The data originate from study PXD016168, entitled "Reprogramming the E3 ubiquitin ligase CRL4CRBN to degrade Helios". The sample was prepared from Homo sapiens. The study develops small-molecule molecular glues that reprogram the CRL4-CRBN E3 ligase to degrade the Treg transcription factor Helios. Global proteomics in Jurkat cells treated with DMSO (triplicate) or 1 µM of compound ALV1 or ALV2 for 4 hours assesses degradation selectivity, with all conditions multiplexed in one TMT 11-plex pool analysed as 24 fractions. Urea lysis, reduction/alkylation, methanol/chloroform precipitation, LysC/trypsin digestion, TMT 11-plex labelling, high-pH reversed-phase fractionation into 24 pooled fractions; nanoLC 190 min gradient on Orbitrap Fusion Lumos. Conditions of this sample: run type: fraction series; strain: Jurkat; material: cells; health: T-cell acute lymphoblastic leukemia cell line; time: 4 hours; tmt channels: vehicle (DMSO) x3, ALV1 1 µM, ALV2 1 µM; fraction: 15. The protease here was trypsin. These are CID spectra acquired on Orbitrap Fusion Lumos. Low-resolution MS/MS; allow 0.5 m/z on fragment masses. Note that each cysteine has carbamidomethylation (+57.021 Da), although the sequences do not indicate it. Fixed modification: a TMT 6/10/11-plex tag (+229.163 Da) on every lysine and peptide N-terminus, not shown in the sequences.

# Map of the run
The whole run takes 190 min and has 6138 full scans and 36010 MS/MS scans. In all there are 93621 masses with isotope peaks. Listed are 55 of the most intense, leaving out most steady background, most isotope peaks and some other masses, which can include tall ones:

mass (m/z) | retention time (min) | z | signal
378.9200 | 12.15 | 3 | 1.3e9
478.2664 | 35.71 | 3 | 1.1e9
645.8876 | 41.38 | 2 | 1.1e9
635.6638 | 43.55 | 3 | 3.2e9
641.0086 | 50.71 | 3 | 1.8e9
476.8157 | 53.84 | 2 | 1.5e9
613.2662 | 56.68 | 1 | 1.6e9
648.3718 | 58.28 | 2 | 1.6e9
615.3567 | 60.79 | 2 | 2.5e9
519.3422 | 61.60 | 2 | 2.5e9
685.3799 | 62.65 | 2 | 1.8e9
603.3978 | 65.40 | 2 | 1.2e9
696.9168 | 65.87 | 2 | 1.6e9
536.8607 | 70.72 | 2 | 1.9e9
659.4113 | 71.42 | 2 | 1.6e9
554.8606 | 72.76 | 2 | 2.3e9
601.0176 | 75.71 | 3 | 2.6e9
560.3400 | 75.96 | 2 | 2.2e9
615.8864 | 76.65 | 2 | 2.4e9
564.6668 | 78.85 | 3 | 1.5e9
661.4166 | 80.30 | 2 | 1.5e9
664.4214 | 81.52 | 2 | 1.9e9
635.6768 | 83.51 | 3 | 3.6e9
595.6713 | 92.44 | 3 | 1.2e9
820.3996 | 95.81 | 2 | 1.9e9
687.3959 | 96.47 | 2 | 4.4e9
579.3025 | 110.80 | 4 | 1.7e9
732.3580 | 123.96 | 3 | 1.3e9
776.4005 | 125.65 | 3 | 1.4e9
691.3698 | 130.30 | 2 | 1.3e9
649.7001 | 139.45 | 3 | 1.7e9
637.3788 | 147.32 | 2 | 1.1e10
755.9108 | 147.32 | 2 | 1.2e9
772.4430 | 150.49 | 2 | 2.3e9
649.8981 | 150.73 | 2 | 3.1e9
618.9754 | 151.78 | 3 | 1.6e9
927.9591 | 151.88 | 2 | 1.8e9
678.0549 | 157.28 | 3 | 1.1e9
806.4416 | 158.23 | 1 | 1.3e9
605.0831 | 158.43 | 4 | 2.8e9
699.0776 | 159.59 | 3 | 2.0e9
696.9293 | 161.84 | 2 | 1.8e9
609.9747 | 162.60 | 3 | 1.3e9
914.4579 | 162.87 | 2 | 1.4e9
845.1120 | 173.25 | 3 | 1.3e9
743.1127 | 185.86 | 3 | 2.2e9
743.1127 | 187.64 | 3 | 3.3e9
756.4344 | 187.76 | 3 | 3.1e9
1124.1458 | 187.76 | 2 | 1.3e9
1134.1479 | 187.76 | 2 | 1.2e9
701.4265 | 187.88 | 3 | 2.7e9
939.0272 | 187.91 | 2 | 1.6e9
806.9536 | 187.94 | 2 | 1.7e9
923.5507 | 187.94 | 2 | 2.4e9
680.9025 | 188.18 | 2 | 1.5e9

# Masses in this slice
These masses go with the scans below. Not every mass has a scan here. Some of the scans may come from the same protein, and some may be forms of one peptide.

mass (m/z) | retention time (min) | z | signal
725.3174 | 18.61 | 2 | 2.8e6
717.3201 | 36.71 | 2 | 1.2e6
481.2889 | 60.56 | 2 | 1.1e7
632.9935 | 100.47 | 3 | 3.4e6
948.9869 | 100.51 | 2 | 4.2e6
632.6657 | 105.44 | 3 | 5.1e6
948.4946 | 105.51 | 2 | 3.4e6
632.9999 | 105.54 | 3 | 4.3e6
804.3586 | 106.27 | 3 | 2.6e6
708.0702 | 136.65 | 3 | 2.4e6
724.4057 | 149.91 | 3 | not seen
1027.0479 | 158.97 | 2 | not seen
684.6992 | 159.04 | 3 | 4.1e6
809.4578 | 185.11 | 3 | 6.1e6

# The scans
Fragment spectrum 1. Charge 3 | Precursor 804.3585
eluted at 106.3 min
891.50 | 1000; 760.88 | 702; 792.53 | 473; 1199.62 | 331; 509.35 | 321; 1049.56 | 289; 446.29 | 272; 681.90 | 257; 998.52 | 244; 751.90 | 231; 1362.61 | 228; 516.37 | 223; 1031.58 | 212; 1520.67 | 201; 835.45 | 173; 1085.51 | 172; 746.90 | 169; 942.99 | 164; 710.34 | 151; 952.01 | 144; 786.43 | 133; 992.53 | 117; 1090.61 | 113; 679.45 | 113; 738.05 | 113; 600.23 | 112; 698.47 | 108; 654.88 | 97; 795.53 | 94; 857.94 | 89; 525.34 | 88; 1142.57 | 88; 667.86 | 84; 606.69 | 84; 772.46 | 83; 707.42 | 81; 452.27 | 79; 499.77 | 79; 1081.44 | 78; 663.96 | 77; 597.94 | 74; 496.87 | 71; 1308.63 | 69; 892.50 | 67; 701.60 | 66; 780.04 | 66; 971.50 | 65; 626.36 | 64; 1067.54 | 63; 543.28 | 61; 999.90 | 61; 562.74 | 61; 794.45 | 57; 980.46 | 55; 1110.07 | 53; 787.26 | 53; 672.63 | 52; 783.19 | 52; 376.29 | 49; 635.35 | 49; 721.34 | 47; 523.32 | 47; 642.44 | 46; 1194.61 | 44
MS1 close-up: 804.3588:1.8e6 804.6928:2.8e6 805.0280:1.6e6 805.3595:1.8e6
Possible identities:
1. MGMGN(deam)NYSGGYGTPDGLGGYGR [more likely than not]
2. MGMGNN(deam)YSGGYGTPDGLGGYGR [less likely]
The doubt is over which residue is modified.
From: Heterogeneous nuclear ribonucleoprotein H3 (HNRNPH3, P31942)
Identified fragments, taking the likeliest candidate: 446.29: y9++, 452.27: y4, 496.87: y10++, 509.35: y5, 516.37: y11-H2O++, 525.34: y11++, 597.94: y12-H2O++, 606.69: y12++, 626.36: y13-H2O++, 635.35: y13++, 654.88: y14-H2O++, 663.96: y14++, 679.45: y7, 681.90: b11++, 698.47: y15-H2O++, 707.42: y15++, 710.34: b12++, 721.34: b5, 751.90: b13-H2O++, 760.88: b13++, 780.04: y16-H2O++, 794.45: y8, 835.45: b6, 857.94: b15-H2O++, 891.50: y9, 892.50: y9 isotope, 942.99: b17-H2O++, 952.01: b17++, 971.50: b18-H2O++, 992.53: y10, 998.52: b7, 999.90: b19-H2O++, 1031.58: y11-H2O, 1049.56: y11, 1067.54: b8-H2O, 1081.44: b20-H2O++, 1085.51: b8, 1090.61: b20++, 1110.07: b21-H2O++, 1142.57: b9, 1194.61: y12-H2O, 1199.62: b10, 1308.63: y14-H2O, 1362.61: b11, 1520.67: b13

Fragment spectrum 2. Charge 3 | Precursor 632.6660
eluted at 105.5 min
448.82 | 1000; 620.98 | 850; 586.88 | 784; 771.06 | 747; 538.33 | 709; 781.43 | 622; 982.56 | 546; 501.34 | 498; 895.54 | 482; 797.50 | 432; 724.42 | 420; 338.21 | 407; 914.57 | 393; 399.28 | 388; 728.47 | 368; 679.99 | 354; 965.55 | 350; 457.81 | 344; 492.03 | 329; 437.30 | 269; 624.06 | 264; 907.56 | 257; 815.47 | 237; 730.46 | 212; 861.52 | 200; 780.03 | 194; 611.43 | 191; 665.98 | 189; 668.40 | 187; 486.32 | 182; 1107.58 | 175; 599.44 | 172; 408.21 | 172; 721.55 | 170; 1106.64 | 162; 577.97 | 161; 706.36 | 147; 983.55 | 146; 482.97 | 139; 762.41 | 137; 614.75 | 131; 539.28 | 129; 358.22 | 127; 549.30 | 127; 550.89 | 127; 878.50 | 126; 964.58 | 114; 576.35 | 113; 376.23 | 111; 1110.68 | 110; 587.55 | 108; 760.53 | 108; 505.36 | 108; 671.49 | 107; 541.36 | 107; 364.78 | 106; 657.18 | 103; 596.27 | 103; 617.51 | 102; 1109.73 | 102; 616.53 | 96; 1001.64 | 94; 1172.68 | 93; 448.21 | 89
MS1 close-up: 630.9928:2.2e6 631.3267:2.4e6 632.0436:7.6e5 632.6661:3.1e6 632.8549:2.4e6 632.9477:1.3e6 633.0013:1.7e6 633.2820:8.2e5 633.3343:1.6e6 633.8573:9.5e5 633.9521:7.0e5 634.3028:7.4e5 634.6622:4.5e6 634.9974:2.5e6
Possible identities:
1. QQLESVSNGWTVYR [almost certain]
From: Integrator complex subunit 7 (INTS7, Q9NVH2)
Identified fragments: 338.21: y2, 358.22: b1, 437.30: y3, 448.21: y7++, 486.32: b2, 492.03: y8++, 501.34: b7++, 538.33: y4, 539.28: y4 isotope, 541.36: y9++, 549.30: b8-H2O++, 577.97: b9-H2O++, 586.88: b9++, 599.44: b3, 679.99: b10++, 721.55: b11-H2O++, 724.42: y5, 728.47: b4, 730.46: b11++, 771.06: b12-H2O++, 780.03: b12++, 781.43: y6, 797.50: b5-H2O, 815.47: b5, 861.52: b13++, 878.50: y7-NH3, 895.54: y7, 914.57: b6, 982.56: y8, 983.55: y8 isotope, 1001.64: b7, 1172.68: b9

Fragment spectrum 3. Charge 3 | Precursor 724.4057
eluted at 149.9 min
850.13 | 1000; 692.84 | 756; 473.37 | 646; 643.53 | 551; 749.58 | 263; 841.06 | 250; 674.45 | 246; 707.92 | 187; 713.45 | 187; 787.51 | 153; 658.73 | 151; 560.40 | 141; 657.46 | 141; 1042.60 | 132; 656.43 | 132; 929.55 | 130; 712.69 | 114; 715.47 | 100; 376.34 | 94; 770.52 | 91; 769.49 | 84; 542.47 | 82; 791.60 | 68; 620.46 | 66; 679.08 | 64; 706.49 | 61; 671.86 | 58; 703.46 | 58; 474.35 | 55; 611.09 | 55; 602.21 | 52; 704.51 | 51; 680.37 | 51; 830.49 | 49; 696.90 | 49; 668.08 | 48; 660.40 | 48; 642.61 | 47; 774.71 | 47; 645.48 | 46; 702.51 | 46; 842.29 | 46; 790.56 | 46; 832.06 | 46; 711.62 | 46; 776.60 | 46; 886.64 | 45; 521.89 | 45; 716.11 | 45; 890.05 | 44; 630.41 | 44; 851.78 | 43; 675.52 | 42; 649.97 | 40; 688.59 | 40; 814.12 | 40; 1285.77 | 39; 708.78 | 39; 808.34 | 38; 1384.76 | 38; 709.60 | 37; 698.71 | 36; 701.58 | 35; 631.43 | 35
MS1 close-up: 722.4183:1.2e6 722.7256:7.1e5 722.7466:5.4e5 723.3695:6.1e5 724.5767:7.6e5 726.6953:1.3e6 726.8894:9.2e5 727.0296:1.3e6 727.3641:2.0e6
Possible identities:
1. EDENLVINEVINSPK [almost certain]
From: N-acetyltransferase ESCO1 (ESCO1, Q5FWF5)
Identified fragments: 376.34: y1, 473.37: y2, 521.89: b7++, 542.47: y3-H2O, 560.40: y3, 643.53: b9++, 656.43: y4-H2O, 657.46: y4-NH3, 674.45: y4, 675.52: y4 isotope, 692.84: b10++, 749.58: b11++, 769.49: y5-H2O, 770.52: y5-NH3, 787.51: y5, 830.49: b5, 850.13: b13++, 886.64: y6, 929.55: b6, 1042.60: b7, 1285.77: b9, 1384.76: b10

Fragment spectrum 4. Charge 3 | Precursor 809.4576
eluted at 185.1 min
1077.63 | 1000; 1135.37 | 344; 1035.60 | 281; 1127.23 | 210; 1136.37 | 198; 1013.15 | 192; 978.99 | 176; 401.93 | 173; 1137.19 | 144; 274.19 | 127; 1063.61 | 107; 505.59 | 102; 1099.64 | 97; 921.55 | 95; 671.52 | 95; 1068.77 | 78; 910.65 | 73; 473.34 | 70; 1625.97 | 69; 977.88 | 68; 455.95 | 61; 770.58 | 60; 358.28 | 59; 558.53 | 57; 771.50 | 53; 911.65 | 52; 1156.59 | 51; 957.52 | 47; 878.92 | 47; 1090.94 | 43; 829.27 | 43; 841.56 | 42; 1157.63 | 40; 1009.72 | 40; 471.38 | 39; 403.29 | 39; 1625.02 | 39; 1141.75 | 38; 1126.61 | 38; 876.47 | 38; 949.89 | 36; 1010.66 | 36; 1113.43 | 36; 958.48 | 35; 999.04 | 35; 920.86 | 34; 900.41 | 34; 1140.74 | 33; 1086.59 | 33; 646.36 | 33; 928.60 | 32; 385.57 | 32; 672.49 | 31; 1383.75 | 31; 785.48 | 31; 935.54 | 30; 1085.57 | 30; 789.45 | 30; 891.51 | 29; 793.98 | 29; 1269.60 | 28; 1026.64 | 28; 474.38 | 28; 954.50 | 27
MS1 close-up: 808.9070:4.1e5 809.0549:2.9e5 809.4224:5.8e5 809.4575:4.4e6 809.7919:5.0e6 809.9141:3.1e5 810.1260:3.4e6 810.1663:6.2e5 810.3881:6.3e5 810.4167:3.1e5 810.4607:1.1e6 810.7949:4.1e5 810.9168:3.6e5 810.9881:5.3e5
Possible identities:
1. QLSLVASVLLAQGDRNEEVR [almost certain]
From: AP-5 complex subunit zeta-1 (AP5Z1, O43299)
Identified fragments: 274.19: y2, 358.28: b1, 401.93: y6++, 403.29: y3, 471.38: b2, 558.53: b3, 646.36: y5, 671.52: b4, 672.49: b4 isotope, 770.58: b5, 785.48: y6-NH3, 841.56: b6, 910.65: b7-H2O, 928.60: b7, 957.52: y8-NH3, 958.48: y8-NH3 isotope, 978.99: y18++, 1009.72: b8-H2O, 1085.57: y9-NH3, 1126.61: b19++, 1140.74: b9, 1156.59: y10-NH3, 1157.63: y10-NH3 isotope, 1625.02: b14

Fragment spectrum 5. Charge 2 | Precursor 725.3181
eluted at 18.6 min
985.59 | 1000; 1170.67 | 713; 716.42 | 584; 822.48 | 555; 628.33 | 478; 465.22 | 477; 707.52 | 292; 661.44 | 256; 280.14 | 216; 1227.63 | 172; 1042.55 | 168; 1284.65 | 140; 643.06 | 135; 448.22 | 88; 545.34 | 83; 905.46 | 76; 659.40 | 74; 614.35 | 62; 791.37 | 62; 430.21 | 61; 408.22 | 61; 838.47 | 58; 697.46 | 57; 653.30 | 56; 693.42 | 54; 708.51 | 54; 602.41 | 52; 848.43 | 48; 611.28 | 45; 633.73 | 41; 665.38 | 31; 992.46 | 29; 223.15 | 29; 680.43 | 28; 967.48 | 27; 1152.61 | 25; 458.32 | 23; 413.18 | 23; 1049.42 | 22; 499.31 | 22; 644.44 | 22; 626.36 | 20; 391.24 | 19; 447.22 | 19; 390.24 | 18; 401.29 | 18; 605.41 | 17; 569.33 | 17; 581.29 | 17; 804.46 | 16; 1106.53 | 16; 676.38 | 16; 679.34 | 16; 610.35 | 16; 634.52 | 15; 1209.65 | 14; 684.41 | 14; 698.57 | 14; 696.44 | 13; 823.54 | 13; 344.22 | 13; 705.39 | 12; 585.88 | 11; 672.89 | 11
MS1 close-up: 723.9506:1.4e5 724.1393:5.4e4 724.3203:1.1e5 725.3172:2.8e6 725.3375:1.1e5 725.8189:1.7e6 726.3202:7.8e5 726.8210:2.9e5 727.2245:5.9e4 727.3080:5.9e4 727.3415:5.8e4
Possible identities:
1. GGGGSGGYYGQGGM(ox) [almost certain]
From: Heterogeneous nuclear ribonucleoprotein H3 (HNRNPH3, P31942)
Identified fragments: 223.15: y2, 280.14: y3, 408.22: y4, 430.21: a4, 448.22: y5-NH3, 458.32: b4, 465.22: y5, 545.34: b5, 602.41: b6, 611.28: y6-NH3, 628.33: y6, 659.40: b7, 716.42: parent-H2O++, 791.37: y7, 804.46: b8-H2O, 822.48: b8, 823.54: b8 isotope, 848.43: y8, 905.46: y9, 967.48: b9-H2O, 985.59: b9, 992.46: y10, 1042.55: b10, 1049.42: y11, 1152.61: b11-H2O, 1170.67: b11, 1209.65: b12-H2O, 1227.63: b12, 1284.65: b13

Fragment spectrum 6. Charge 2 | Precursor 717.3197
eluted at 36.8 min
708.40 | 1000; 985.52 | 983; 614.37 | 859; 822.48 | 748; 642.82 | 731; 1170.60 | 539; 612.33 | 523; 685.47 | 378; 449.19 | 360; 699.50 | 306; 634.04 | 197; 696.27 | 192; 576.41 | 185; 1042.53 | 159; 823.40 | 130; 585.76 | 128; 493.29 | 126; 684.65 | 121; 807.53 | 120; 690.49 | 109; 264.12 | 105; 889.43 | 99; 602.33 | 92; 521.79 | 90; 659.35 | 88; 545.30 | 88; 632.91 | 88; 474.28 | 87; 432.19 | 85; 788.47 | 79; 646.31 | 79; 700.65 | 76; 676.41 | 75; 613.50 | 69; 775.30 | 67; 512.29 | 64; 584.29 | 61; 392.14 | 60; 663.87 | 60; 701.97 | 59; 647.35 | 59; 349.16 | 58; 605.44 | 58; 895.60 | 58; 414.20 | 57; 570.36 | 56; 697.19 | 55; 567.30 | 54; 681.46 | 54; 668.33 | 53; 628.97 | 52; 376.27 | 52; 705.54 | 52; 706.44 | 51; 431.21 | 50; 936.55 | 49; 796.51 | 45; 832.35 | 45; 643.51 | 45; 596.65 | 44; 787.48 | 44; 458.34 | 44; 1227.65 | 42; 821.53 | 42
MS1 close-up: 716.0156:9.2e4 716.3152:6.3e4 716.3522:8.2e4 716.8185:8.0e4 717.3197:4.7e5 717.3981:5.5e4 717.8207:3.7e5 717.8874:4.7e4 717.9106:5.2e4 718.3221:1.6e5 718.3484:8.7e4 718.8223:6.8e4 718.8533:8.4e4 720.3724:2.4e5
Compared with scan 5, the neutral mass is about 16.00 Da lighter. Recurring here: scan 5's b5, b6, b7, b8, b9, b10, b11 and b12. Shifted by that mass: scan 5's y3 to 264.12, y4 to 392.14, y5 to 449.19, y6 to 612.33, y7 to 775.30.
Possible identities:
1. GGGGSGGYYGQGGM [almost certain]
From: Heterogeneous nuclear ribonucleoprotein H3 (HNRNPH3, P31942)
Identified fragments: 264.12: y3, 392.14: y4, 431.21: y5-H2O, 432.19: y5-NH3, 449.19: y5, 458.34: b4, 545.30: b5, 584.29: b6-H2O, 602.33: b6, 612.33: y6, 613.50: y6 isotope, 659.35: b7, 708.40: parent-H2O++, 775.30: y7, 822.48: b8, 823.40: b8 isotope, 832.35: y8, 889.43: y9, 985.52: b9, 1042.53: b10, 1170.60: b11, 1227.65: b12

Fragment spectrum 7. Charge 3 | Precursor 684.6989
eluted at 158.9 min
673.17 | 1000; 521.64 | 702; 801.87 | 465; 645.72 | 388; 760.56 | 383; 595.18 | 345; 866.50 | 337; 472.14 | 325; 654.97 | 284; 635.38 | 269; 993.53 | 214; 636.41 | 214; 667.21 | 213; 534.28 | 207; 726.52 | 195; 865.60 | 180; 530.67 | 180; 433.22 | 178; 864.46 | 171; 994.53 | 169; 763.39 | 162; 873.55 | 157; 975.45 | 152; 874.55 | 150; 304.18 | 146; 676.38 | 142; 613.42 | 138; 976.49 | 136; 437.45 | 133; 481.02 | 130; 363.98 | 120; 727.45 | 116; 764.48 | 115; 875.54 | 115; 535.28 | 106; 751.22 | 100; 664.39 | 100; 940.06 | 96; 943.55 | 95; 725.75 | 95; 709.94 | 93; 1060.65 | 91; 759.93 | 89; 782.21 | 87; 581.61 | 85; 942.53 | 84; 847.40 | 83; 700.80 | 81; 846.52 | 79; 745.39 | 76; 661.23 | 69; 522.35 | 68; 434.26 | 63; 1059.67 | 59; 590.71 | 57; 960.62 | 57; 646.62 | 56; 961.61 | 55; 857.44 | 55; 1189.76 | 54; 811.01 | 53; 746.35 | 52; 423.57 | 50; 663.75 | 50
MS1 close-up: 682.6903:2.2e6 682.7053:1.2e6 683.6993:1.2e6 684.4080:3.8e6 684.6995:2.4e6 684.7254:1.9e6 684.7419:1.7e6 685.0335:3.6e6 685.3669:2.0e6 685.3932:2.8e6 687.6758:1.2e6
Possible identities:
1. VGNILFSVETQTTEER [almost certain]
From: Tetratricopeptide repeat protein 13 (TTC13, Q8NBP0)
Identified fragments: 304.18: y2, 433.22: y3, 434.26: y3 isotope, 521.64: b8-H2O++, 530.67: b8++, 534.28: y4, 595.18: b9++, 613.42: b4, 635.38: y5, 645.72: b10++, 654.97: y11-H2O++, 663.75: y11++, 726.52: b5, 727.45: b5 isotope, 745.39: y6-H2O, 759.93: b12++, 763.39: y6, 846.52: y7-H2O, 847.40: y7-NH3, 864.46: y7, 873.55: b6, 942.53: b7-H2O, 943.55: b7-NH3, 960.62: b7, 975.45: y8-H2O, 993.53: y8, 994.53: y8 isotope, 1059.67: b8

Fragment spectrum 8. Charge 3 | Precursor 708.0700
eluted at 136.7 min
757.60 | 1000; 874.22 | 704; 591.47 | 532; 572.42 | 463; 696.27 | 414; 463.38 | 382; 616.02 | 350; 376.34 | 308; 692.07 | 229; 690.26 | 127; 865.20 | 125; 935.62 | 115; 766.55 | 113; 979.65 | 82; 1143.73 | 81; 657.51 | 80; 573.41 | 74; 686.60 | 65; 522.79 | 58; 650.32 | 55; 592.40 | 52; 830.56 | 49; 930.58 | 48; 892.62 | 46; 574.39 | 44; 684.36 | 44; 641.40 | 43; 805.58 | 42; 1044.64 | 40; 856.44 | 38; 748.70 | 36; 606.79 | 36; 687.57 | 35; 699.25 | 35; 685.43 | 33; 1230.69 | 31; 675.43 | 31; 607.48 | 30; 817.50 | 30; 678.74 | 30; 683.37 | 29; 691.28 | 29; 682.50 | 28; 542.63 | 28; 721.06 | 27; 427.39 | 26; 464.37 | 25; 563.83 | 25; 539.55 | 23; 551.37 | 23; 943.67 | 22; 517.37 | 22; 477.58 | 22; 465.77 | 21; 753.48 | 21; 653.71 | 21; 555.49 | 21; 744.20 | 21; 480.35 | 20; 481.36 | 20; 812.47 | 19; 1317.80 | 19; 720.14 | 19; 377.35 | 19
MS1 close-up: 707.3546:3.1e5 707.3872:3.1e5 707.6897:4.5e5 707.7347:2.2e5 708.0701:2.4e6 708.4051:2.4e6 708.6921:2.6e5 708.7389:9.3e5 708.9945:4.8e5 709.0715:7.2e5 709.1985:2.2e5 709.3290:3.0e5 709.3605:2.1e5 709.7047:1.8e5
Possible identities:
1. IQSVCLNVSSTLQSK [almost certain]
From: Integrator complex subunit 7 (INTS7, Q9NVH2)
Identified fragments: 376.34: y1, 377.35: y1 isotope, 463.38: y2, 464.37: y2 isotope, 572.42: b8++, 591.47: y3, 592.40: y3 isotope, 616.02: b9++, 653.71: y10++, 657.51: b4, 686.60: y4-H2O, 757.60: b12-H2O++, 766.55: b12++, 805.58: y5, 817.50: b5, 830.56: b13++, 865.20: b14-H2O++, 874.22: b14++, 892.62: y6, 930.58: b6, 979.65: y7, 1044.64: b7, 1143.73: b8, 1230.69: b9, 1317.80: b10

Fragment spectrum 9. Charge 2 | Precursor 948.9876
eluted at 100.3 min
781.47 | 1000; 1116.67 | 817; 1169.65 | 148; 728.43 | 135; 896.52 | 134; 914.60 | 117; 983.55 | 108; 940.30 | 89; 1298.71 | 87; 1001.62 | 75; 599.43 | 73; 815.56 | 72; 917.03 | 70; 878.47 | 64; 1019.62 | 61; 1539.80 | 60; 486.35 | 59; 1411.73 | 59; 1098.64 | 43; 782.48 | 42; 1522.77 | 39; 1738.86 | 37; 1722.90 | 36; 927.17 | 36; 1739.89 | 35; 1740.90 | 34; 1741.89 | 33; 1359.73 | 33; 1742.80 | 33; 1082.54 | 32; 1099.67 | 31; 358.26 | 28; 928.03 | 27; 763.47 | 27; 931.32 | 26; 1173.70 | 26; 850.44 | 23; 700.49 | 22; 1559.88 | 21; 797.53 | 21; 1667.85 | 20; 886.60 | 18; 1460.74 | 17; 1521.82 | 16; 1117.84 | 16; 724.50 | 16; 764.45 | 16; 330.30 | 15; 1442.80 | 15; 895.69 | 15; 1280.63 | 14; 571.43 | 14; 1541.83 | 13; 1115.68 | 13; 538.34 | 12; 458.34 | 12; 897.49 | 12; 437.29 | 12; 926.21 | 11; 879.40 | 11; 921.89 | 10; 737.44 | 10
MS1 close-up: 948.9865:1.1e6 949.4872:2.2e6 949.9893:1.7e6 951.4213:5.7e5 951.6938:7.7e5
Relative to scan 2, this peptide measures about 0.98 Da heavier. The peaks in common include that scan's b4, b5, b6, b7, y3, y4, y5 and y6.
Possible identities:
1. QQLESVSN(deam)GWTVYR [almost certain]
From: Integrator complex subunit 7 (INTS7, Q9NVH2)
Identified fragments: 330.30: a1, 358.26: b1, 437.29: y3, 458.34: a2, 486.35: b2, 538.34: y4, 571.43: a3, 599.43: b3, 700.49: a4, 724.50: y5, 728.43: b4, 763.47: y6-H2O, 781.47: y6, 782.48: y6 isotope, 797.53: b5-H2O, 815.56: b5, 878.47: y7-H2O, 896.52: y7 or b6-H2O, 914.60: b6, 940.30: parent-H2O++, 983.55: y8, 1001.62: b7, 1082.54: y9, 1098.64: b8-H2O, 1116.67: b8, 1117.84: b8 isotope, 1169.65: y10, 1173.70: b9, 1280.63: y11-H2O, 1298.71: y11, 1359.73: b10, 1411.73: y12, 1442.80: b11-H2O, 1460.74: b11, 1521.82: y13-H2O, 1522.77: y13-NH3, 1539.80: y13, 1541.83: b12-H2O, 1559.88: b12, 1722.90: b13

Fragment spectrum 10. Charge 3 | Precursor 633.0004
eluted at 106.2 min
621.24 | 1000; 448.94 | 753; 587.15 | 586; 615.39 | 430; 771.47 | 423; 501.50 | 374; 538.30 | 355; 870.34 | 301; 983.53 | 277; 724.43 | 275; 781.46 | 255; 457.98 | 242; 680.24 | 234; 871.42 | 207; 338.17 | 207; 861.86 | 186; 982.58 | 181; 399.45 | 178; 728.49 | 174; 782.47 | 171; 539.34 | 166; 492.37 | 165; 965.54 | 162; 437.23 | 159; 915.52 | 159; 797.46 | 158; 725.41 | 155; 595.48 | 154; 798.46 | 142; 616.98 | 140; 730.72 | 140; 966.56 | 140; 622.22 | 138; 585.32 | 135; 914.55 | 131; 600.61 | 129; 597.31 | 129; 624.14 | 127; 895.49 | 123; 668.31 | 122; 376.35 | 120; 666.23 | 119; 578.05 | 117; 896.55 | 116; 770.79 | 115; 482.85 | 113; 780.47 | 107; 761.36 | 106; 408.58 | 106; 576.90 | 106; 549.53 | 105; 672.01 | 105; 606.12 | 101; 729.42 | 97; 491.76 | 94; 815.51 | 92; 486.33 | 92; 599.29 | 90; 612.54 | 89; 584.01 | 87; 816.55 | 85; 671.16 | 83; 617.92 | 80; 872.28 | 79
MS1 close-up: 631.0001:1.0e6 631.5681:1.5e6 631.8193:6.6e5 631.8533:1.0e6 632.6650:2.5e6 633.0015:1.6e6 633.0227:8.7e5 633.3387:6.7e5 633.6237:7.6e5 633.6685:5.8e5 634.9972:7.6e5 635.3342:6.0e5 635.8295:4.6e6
Possible identities:
1. QQLESVSNGWTVYR picked at isotope +1 [almost certain]
From: Integrator complex subunit 7 (INTS7, Q9NVH2)
Identified fragments: 338.17: y2, 437.23: y3, 486.33: b2, 491.76: y8++, 501.50: b7++, 538.30: y4, 539.34: y4 isotope, 587.15: b9++, 724.43: y5, 725.41: y5 isotope, 728.49: b4, 729.42: b4 isotope, 730.72: b11++, 781.46: y6, 797.46: b5-H2O, 815.51: b5, 895.49: y7, 914.55: b6, 982.58: y8

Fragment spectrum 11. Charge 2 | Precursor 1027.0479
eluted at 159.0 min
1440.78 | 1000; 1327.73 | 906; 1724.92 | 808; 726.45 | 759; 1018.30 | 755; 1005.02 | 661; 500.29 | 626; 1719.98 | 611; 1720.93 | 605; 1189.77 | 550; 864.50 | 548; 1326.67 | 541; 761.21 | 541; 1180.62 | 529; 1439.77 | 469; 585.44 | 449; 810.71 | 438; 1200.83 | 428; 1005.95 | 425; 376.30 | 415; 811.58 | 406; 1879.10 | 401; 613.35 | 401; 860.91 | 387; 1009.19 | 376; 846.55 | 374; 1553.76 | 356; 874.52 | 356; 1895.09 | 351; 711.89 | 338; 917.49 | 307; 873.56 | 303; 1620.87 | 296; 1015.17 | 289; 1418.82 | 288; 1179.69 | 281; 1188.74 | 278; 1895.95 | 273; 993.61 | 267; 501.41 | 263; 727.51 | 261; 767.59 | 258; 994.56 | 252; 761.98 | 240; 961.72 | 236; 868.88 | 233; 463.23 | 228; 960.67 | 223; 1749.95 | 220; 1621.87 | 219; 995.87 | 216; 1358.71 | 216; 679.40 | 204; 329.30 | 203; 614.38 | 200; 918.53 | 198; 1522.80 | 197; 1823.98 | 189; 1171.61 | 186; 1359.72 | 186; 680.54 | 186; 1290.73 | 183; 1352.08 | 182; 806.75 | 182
Possible identities:
1. VGN(deam)ILFSVETQTTEER [more likely than not]
2. VGNILFSVETQTTEER picked at isotope +1 [less likely]
3. VGNILFSVETQ(deam)TTEER [less likely]
The 1 Da shift has two readings: isotope or deamidation.
From: Tetratricopeptide repeat protein 13 (TTC13, Q8NBP0)
Identified fragments, taking the likeliest candidate: 329.30: b1, 501.41: b3, 727.51: b5, 864.50: y7, 874.52: b6, 961.72: b7, 993.61: y8, 1018.30: parent-H2O++, 1179.69: y10, 1189.77: b9, 1290.73: b10, 1326.67: y11, 1418.82: b11, 1439.77: y12, 1620.87: b13, 1621.87: b13 isotope, 1724.92: y15, 1749.95: b14, 1879.10: b15

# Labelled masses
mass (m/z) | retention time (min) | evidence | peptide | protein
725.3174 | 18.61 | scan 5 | GGGGSGGYYGQGGM(ox) | HNRNPH3
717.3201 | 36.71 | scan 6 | GGGGSGGYYGQGGM | HNRNPH3
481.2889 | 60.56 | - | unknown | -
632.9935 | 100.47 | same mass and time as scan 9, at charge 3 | QQLESVSN(deam)GWTVYR | INTS7
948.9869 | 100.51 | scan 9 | QQLESVSN(deam)GWTVYR | INTS7
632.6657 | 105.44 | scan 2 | QQLESVSNGWTVYR | INTS7
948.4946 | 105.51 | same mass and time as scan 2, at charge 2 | QQLESVSNGWTVYR | INTS7
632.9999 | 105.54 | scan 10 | QQLESVSNGWTVYR picked at isotope +1 | INTS7
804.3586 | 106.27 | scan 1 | MGMGN(deam)NYSGGYGTPDGLGGYGR (site uncertain) | HNRNPH3
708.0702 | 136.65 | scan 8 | IQSVCLNVSSTLQSK | INTS7
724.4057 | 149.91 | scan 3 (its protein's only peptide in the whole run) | EDENLVINEVINSPK | ESCO1 (rests on one peptide)
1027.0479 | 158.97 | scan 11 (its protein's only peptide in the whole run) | VGN(deam)ILFSVETQTTEER (uncertain) | TTC13 (rests on one peptide)
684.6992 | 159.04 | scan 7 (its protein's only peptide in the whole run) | VGNILFSVETQTTEER | TTC13 (rests on one peptide)
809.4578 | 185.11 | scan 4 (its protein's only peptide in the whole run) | QLSLVASVLLAQGDRNEEVR | AP5Z1 (rests on one peptide)

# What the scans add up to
- Scans 1, 5 and 6: 2 peptides of Heterogeneous nuclear ribonucleoprotein H3 (HNRNPH3, P31942). These scans cover residues 302-337 of its 346 residues.
- Scans 2, 8, 9 and 10: 2 peptides of Integrator complex subunit 7 (INTS7, Q9NVH2). These scans cover residues 515-528 and 847-861 of its 962 residues.